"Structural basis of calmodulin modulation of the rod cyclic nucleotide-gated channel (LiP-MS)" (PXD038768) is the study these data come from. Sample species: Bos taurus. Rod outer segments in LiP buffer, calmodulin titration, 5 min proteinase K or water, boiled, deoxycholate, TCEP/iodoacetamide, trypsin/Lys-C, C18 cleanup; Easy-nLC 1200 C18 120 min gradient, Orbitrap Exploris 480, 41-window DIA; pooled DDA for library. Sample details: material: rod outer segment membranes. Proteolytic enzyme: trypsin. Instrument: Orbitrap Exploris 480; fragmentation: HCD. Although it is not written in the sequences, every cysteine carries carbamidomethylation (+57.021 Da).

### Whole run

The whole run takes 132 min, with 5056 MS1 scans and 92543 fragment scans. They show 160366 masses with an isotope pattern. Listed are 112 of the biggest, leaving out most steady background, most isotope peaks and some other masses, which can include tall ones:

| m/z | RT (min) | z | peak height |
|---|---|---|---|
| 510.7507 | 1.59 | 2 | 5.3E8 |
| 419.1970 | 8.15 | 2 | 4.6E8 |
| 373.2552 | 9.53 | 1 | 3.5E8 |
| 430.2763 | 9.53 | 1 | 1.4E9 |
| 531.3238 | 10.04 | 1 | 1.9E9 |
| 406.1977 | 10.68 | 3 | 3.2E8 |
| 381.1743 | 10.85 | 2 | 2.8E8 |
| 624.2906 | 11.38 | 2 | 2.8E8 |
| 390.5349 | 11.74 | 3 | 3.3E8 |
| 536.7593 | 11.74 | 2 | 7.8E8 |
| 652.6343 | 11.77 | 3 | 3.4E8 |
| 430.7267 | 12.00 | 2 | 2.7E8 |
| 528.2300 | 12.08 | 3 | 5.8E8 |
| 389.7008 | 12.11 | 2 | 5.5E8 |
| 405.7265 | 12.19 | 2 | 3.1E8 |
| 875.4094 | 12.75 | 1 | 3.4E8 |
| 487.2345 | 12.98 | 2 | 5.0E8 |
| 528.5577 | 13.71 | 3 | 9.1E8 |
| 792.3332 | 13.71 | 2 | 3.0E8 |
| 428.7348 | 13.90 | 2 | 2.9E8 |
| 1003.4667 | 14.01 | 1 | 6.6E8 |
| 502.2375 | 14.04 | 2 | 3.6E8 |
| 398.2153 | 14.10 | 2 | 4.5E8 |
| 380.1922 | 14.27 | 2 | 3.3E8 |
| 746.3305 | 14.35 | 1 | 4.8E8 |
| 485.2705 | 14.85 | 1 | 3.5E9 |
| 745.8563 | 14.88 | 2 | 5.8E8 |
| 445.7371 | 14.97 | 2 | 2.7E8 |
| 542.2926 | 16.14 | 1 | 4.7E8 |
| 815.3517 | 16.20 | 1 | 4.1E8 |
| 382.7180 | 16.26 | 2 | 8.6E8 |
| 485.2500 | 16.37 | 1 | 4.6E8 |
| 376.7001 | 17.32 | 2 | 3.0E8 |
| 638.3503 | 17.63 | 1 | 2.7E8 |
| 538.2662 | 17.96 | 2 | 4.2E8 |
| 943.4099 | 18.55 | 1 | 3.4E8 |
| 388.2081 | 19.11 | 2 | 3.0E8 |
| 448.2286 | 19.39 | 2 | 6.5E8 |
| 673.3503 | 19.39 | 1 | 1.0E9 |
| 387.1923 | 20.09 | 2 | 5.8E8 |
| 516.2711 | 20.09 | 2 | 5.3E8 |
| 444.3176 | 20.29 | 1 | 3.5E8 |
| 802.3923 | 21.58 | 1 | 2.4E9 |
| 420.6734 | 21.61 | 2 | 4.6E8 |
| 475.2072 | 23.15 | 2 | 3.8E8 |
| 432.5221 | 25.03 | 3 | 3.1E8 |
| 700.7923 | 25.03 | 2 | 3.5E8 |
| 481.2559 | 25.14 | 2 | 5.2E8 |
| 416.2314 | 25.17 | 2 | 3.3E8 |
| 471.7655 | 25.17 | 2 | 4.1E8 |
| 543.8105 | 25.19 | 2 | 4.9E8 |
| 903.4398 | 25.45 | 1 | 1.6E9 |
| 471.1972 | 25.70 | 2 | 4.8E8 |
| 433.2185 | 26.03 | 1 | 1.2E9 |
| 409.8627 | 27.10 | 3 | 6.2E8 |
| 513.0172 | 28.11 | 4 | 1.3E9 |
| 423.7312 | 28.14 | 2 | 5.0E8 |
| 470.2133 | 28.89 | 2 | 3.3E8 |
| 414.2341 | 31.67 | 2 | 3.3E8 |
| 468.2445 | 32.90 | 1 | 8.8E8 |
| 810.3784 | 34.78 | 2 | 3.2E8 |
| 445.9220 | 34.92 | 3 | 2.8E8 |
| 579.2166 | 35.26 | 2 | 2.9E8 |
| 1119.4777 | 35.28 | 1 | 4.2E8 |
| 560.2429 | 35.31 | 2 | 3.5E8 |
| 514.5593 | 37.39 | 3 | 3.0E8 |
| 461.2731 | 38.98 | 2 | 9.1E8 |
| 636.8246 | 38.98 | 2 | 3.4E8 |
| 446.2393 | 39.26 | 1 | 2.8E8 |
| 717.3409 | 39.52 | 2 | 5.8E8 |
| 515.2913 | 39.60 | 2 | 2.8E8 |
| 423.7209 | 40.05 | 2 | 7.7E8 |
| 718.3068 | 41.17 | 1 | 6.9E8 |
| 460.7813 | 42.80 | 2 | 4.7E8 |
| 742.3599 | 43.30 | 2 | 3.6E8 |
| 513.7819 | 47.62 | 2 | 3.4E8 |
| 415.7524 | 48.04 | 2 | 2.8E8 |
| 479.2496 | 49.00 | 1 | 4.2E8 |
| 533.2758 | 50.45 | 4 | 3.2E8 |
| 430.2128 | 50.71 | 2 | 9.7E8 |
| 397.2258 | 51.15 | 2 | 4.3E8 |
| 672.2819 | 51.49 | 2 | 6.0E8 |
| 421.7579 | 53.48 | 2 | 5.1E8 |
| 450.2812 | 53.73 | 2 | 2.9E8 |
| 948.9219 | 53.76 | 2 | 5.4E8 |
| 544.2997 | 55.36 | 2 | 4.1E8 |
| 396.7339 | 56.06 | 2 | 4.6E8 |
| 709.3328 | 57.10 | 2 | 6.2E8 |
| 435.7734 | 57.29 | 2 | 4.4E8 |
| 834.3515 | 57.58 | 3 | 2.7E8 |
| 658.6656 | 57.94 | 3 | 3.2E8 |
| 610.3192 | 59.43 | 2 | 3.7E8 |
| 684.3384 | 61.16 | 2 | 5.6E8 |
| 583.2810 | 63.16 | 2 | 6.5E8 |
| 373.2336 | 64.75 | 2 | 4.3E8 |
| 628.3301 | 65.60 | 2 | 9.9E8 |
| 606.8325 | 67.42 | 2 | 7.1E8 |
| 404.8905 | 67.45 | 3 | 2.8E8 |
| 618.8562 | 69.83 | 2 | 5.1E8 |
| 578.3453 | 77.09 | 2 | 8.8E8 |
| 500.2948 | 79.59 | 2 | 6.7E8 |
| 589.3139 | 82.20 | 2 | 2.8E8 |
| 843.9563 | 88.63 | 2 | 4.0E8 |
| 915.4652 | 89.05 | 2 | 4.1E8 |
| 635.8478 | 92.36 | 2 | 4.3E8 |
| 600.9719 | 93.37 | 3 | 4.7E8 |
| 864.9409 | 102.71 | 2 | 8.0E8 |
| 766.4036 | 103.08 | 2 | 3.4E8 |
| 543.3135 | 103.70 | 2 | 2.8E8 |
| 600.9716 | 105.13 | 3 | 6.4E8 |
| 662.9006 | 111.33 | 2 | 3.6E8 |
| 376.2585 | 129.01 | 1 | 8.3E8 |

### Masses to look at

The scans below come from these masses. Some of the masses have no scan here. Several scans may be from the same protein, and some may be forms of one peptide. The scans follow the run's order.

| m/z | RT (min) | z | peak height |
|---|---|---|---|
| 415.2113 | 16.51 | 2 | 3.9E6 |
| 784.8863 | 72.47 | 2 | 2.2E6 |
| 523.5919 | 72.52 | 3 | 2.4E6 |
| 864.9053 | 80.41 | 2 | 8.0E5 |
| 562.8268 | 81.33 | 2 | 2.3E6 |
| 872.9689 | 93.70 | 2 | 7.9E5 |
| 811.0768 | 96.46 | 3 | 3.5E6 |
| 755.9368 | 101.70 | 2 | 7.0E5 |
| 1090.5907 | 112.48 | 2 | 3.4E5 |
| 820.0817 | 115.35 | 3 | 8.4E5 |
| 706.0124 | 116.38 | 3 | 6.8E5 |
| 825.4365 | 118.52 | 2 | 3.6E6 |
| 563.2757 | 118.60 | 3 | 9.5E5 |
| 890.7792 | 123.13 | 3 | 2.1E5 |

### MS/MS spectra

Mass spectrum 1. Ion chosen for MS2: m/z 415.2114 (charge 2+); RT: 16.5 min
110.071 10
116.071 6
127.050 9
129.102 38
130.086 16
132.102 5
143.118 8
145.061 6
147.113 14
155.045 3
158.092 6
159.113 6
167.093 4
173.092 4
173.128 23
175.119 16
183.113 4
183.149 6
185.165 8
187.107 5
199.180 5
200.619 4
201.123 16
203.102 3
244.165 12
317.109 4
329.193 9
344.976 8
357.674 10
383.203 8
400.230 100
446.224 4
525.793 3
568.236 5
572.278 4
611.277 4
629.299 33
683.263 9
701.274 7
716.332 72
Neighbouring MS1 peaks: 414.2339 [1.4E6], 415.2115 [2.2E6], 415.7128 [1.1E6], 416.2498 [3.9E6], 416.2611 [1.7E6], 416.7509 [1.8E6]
Proposed sequence: ISGGDPAGR, 0.99
From: Cadherin-2 (CDH2, P19534)
Marked peaks: SG-18 internal at 127.050, SG internal at 145.061, y1-17 at 158.092, a2 at 173.128, y1 at 175.119, b2-18 at 183.113, y4(2+) at 200.619, b2 at 201.123, SGGD internal at 317.109, y4-17 at 383.203, y4 at 400.230, y6 at 572.278, y7 at 629.299, y8 at 716.332

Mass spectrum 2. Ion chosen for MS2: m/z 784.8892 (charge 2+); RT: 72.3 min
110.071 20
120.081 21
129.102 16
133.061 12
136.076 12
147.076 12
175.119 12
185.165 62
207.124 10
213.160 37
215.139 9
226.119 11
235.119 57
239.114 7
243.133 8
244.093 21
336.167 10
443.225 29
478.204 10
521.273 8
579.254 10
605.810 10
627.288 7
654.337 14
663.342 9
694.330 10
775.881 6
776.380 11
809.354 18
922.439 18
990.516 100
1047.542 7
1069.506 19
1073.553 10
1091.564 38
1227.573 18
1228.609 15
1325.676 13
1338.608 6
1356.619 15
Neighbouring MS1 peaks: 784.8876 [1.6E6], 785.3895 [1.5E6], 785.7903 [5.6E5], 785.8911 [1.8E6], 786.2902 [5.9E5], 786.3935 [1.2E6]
Proposed sequence: DQPHTPAWNAIYR, 0.90
From: Cadherin-2 (CDH2, P19534)
Marked peaks: immonium H at 110.071, immonium Y at 136.076, y1 at 175.119, PH-28 internal at 207.124, QP internal at 226.119, PH internal at 235.119, HT internal at 239.114, b2 at 244.093, PHT internal at 336.167, b4 at 478.204, b5 at 579.254, y10-18(2+) at 605.810, y11-18(2+) at 654.337, y11(2+) at 663.342, precursor-18(2+) at 775.881, precursor-18(2+) isotope at 776.380, y8 at 990.516, y9-18 at 1073.553, y9 at 1091.564, y11 at 1325.676

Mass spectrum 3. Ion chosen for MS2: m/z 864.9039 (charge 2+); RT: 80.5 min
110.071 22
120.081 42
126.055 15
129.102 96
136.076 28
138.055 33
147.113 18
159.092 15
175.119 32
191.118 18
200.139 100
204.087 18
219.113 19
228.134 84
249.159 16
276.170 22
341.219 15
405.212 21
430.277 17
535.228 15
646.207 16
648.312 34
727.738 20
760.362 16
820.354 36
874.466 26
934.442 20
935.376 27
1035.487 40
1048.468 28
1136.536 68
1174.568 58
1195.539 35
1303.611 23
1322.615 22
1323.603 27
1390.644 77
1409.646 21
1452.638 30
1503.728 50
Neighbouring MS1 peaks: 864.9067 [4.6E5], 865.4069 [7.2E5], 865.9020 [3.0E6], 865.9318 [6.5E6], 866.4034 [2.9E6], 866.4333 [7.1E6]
Proposed sequence: AFTSWTTNTAIEACR, 0.99
From: Peroxisomal acyl-coenzyme A oxidase 1 (ACOX1, Q3SZP5)
Marked peaks: immonium F at 120.081, immonium W at 159.092, y1 at 175.119, a2 at 191.118, b2 at 219.113, y4 at 535.228, y5 at 648.312, y8 at 934.442, y9 at 1035.487, y10 at 1136.536, y11 at 1322.615, y12 at 1409.646

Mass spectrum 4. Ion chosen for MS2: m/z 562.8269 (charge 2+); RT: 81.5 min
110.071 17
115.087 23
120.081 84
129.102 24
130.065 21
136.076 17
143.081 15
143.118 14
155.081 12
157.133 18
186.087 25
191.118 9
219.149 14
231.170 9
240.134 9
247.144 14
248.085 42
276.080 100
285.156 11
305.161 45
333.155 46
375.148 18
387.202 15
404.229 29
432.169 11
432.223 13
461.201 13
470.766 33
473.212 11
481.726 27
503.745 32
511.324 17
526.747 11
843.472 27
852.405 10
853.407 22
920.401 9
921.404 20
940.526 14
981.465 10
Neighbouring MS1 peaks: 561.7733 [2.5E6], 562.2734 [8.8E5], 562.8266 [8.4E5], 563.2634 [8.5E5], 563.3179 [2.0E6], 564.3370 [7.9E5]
Proposed sequence: ALPGFQPLGPK, 0.70
From: Purkinje cell protein 2 (PCP2, A0AAA9TJB0), if the peptide is right
Marked peaks: immonium F at 120.081, y1-18 at 129.102, a2 at 157.133, GFQ internal at 333.155, y9(2+) at 470.766, y5 at 511.324, y8 at 843.472, y9 at 940.526

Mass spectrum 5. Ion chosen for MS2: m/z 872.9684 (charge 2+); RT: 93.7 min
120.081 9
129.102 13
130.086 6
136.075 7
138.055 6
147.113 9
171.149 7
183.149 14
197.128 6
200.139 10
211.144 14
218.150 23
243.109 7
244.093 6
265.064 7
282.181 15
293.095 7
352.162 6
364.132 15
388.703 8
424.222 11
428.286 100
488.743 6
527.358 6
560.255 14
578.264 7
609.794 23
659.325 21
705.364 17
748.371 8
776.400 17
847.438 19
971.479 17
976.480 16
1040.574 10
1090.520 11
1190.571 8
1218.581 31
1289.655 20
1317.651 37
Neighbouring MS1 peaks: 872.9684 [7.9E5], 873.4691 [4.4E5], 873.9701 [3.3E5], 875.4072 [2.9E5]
Proposed sequence: M[+15.9949]YVLT[-18.0106]VAAENQVPLAK, 0.70
From: Cadherin-2 (CDH2, P19534), if the peptide is right
Marked peaks: y1-18 at 129.102, y1-17 at 130.086, immonium Y at 136.075, y1 at 147.113, PL-28 internal at 183.149, LT[-18.0106] internal at 197.128, y2-18 at 200.139, PL internal at 211.144, y2 at 218.150, NQ internal at 243.109, EN internal at 244.093, PLA internal at 282.181, b2-18 at 293.095, y4 at 428.286, y5 at 527.358, b6 at 705.364, b7 at 776.400, b8 at 847.438, b9 at 976.480, y10 at 1040.574, b10 at 1090.520, b11 at 1218.581, a12 at 1289.655, b12 at 1317.651

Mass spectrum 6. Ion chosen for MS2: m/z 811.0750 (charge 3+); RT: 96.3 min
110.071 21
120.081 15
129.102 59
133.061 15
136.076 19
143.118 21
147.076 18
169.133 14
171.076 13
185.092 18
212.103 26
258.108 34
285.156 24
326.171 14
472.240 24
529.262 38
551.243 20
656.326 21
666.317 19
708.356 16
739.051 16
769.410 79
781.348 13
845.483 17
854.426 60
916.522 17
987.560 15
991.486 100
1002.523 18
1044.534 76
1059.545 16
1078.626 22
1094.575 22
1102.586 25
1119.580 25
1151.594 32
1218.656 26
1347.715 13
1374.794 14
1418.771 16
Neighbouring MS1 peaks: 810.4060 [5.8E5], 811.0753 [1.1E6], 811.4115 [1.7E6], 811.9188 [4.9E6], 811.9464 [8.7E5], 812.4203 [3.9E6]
Proposed sequence: TDPNSNDGLVTVVKPIDFETNR, 0.90
From: Cadherin-2 (CDH2, P19534)
Marked peaks: immonium F at 120.081, PID internal at 326.171, y5 at 666.317, y20(3+) at 739.051, y6 at 781.348, y8 at 991.486, y18(2+) at 1002.523, y19(2+) at 1059.545, y9 at 1119.580, y10 at 1218.656, y12 at 1418.771

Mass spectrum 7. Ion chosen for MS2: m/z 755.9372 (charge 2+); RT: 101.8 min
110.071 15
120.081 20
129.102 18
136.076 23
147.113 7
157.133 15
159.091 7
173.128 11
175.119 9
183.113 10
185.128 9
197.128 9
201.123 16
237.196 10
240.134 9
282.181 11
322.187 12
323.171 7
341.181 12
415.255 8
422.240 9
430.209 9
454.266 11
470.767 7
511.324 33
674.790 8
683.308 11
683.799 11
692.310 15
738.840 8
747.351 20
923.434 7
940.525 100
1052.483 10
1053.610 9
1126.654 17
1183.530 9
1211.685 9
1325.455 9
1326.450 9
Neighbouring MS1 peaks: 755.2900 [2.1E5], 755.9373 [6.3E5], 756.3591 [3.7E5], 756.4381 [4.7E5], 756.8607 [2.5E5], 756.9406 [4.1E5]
Proposed sequence: VTVSALPGFQPLGPK, 0.99
From: Purkinje cell protein 2 (PCP2, A0AAA9TJB0)
Marked peaks: immonium F at 120.081, y1-18 at 129.102, y1 at 147.113, AL-28 internal at 157.133, a2 at 173.128, b2-18 at 183.113, AL internal at 185.128, b2 at 201.123, b3-18 at 282.181, y8(2+) at 422.240, PGFQ internal at 430.209, y9(2+) at 470.767, y5 at 511.324, y9 at 940.525, y10 at 1053.610, y12 at 1211.685

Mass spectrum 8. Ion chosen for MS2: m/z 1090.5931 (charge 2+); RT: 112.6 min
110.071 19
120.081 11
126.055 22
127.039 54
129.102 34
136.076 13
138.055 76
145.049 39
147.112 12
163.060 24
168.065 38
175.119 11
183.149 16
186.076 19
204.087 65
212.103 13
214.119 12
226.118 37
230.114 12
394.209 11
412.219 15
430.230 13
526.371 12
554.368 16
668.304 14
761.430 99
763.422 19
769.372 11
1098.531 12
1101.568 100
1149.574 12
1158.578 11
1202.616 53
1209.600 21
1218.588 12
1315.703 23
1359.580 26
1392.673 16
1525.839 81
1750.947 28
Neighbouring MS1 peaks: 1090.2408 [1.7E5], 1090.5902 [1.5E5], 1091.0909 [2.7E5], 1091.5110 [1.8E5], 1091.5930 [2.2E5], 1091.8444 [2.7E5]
Proposed sequence: AGTLSPQPLLTPQDPAALSFR, 0.90
From: Purkinje cell protein 2 (PCP2, A0AAA9TJB0)
Marked peaks: immonium F at 120.081, y1 at 175.119, b3-18 at 212.103, PQ internal at 226.118, b3 at 230.114, b5-18 at 412.219, b5 at 430.230, y7 at 761.430, y14(2+) at 763.422, y10 at 1101.568, y11 at 1202.616, y12 at 1315.703, y14 at 1525.839, y16 at 1750.947

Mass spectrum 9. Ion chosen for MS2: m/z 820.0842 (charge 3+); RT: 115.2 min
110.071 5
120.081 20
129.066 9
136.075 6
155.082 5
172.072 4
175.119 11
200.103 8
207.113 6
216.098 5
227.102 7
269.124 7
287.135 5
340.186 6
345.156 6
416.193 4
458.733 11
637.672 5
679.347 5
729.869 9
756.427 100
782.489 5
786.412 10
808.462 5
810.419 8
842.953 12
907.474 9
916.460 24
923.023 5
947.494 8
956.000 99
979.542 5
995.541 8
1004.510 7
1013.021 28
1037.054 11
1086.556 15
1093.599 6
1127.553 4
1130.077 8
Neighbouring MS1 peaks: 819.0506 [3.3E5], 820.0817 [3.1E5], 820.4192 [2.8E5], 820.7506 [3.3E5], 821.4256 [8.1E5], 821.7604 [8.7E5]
Proposed sequence: AGASFNPELLTNVLDGSPENTRR, 0.99
From: Peroxisomal acyl-coenzyme A oxidase 1 (ACOX1, Q3SZP5)
Marked peaks: immonium F at 120.081, b2 at 129.066, y1 at 175.119, b3 at 200.103, TN internal at 216.098, PE internal at 227.102, b4-18 at 269.124, b4 at 287.135, PEL internal at 340.186, b5-18 at 416.193, y8(2+) at 458.733, y12(2+) at 679.347, y13(2+) at 729.869, y14(2+) at 786.412, y15(2+) at 842.953, y16(2+) at 907.474, y8 at 916.460, y17-17(2+) at 947.494, y17(2+) at 956.000, y18-17(2+) at 1004.510, y18(2+) at 1013.021, y19(2+) at 1086.556, y10-17 at 1127.553, y20(2+) at 1130.077

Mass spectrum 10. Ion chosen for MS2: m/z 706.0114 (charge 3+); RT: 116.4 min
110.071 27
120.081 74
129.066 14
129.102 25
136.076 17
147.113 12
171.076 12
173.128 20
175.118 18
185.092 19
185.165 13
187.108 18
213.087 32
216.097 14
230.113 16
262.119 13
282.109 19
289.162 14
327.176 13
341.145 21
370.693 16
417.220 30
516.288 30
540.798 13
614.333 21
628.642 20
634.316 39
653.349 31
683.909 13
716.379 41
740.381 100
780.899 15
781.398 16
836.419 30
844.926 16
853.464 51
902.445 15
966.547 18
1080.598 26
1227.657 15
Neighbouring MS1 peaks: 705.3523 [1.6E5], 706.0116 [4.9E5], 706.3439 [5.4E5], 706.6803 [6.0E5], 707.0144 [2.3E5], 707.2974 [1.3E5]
Proposed sequence: AGSPDQEGFFNLLSHVQGGR, 0.99
From: Purkinje cell protein 2 (PCP2, A0AAA9TJB0)
Marked peaks: immonium H at 110.071, immonium F at 120.081, b2 at 129.066, y1 at 175.118, SP internal at 185.092, PD internal at 213.087, b3 at 216.097, FN internal at 262.119, y3 at 289.162, y6(2+) at 327.176, PDQ internal at 341.145, y7(2+) at 370.693, y4 at 417.220, y5 at 516.288, y10(2+) at 540.798, y11(2+) at 614.333, y17(3+) at 634.316, y6 at 653.349, y13(2+) at 716.379, y7 at 740.381, y14(2+) at 780.899, y14(2+) isotope at 781.398, y15-17(2+) at 836.419, y15(2+) at 844.926, y8 at 853.464, y16(2+) at 902.445, y9 at 966.547, y10 at 1080.598, y11 at 1227.657

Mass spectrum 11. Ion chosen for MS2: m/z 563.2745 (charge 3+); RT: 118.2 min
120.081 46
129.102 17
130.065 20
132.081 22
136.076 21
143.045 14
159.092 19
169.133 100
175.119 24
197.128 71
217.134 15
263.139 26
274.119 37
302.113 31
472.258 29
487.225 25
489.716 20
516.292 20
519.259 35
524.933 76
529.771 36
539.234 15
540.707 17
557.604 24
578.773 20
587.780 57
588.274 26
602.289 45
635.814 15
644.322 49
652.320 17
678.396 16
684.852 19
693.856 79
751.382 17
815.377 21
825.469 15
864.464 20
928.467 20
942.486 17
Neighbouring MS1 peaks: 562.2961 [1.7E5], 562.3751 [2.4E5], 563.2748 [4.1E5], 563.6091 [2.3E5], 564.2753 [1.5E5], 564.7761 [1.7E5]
Proposed sequence: unidentified

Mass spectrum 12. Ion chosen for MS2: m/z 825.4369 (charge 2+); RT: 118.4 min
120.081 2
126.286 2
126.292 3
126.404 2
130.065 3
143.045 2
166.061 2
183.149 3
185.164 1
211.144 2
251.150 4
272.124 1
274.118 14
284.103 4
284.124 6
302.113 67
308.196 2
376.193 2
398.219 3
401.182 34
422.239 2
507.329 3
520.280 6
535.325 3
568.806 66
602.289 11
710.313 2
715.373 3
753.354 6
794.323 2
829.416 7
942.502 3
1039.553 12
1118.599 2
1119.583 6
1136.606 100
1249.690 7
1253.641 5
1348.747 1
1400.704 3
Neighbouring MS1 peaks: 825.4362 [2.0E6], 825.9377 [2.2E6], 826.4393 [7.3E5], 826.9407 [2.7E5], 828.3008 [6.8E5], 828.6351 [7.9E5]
Proposed sequence: DWVIPPINLPENSR, 0.99
From: Cadherin-2 (CDH2, P19534)
Marked peaks: IP-28 internal at 183.149, IP internal at 211.144, a2 at 274.118, b2-18 at 284.103, b2 at 302.113, IPP internal at 308.196, y3 at 376.193, b3 at 401.182, PPIN internal at 422.239, y9(2+) at 520.280, PPINL internal at 535.325, y10(2+) at 568.806, y5 at 602.289, y6 at 715.373, y7 at 829.416, y8 at 942.502, y9 at 1039.553, y10-18 at 1118.599, y10-17 at 1119.583, y10 at 1136.606, y11 at 1249.690, y12 at 1348.747

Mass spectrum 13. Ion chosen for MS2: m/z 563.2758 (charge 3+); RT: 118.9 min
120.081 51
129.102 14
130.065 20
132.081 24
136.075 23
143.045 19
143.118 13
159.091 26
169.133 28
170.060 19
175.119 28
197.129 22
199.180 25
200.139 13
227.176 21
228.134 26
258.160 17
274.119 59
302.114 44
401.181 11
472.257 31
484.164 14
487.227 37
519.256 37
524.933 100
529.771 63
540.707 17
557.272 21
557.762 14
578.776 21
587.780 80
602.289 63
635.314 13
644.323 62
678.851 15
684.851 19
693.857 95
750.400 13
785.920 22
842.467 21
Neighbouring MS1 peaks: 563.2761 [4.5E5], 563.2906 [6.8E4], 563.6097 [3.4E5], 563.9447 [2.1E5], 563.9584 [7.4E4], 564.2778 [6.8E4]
Proposed sequence: DWVIPPINLPENSR with a calcium ion in place of two protons (+37.947 Da) (unlocalised), 0.40
From: Cadherin-2 (CDH2, P19534), if the peptide is right
Marked peaks: immonium W at 159.091, y1 at 175.119, a2 at 274.119, b2 at 302.114, b3 at 401.181, y13(3+) at 524.933, precursor-18(3+) at 557.272, y10-18(2+) at 578.776, y10(2+) at 587.780, y11-18(2+) at 635.314, y11(2+) at 644.323, y12-18(2+) at 684.851, y12(2+) at 693.857

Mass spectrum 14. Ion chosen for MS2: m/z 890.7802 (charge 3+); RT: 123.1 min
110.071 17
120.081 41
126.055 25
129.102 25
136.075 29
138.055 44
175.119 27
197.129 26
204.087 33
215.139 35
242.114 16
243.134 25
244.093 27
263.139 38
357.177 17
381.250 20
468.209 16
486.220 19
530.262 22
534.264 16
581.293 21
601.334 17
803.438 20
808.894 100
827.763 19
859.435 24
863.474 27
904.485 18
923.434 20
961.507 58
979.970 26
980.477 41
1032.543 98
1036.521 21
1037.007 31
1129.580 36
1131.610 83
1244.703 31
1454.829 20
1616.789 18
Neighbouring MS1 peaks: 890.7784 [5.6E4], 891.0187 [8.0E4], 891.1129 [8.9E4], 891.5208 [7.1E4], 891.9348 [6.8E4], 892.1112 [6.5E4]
Proposed sequence: EIENLILNDPDFQHENLNFLSR, 0.90
From: Peroxisomal acyl-coenzyme A oxidase 1 (ACOX1, Q3SZP5)
Marked peaks: immonium H at 110.071, immonium F at 120.081, y1 at 175.119, a2 at 215.139, b2 at 243.134, IEN internal at 357.177, b4-18 at 468.209, b4 at 486.220, b5-18 at 581.293, y13(2+) at 808.894, y7 at 863.474, y15(2+) at 923.434, y16(2+) at 979.970, y16(2+) isotope at 980.477, y17(2+) at 1036.521, y9 at 1129.580, y13 at 1616.789

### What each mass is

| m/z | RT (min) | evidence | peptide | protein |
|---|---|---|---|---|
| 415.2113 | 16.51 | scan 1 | ISGGDPAGR | CDH2 |
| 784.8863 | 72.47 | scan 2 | DQPHTPAWNAIYR | CDH2 |
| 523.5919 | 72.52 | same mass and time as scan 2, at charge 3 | DQPHTPAWNAIYR | CDH2 |
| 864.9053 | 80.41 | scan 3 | AFTSWTTNTAIEACR | ACOX1 |
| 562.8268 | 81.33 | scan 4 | ALPGFQPLGPK (uncertain) | PCP2, if the peptide is right |
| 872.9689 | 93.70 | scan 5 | M[+15.9949]YVLT[-18.0106]VAAENQVPLAK (uncertain) | CDH2, if the peptide is right |
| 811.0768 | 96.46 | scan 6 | TDPNSNDGLVTVVKPIDFETNR | CDH2 |
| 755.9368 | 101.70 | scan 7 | VTVSALPGFQPLGPK | PCP2 |
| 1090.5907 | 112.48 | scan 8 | AGTLSPQPLLTPQDPAALSFR | PCP2 |
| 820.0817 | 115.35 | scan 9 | AGASFNPELLTNVLDGSPENTRR | ACOX1 |
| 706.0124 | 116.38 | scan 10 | AGSPDQEGFFNLLSHVQGGR | PCP2 |
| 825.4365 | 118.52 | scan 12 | DWVIPPINLPENSR | CDH2 |
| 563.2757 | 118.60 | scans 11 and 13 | DWVIPPINLPENSR, carrying a calcium ion in place of two protons (+37.947 Da) at an undetermined site (only a guess) | CDH2, if the peptide is right |
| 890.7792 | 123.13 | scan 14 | EIENLILNDPDFQHENLNFLSR | ACOX1 |

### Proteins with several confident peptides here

- Scans 1, 2, 6 and 12: 4 peptides of Cadherin-2 (CDH2, P19534). These scans cover residues 160-173, 409-430 and 435-456 of its 906 residues. Scans 5 and 13 may belong here too.
- Scans 3, 9 and 14: 3 peptides of Peroxisomal acyl-coenzyme A oxidase 1 (ACOX1, Q3SZP5). These scans cover residues 10-32, 35-56 and 379-393 of its 660 residues.
- Scans 7, 8 and 10: 3 peptides of Purkinje cell protein 2 (PCP2, A0AAA9TJB0). These scans cover residues 135-154, 206-220 and 227-247 of its 259 residues. Scan 4 may belong here too.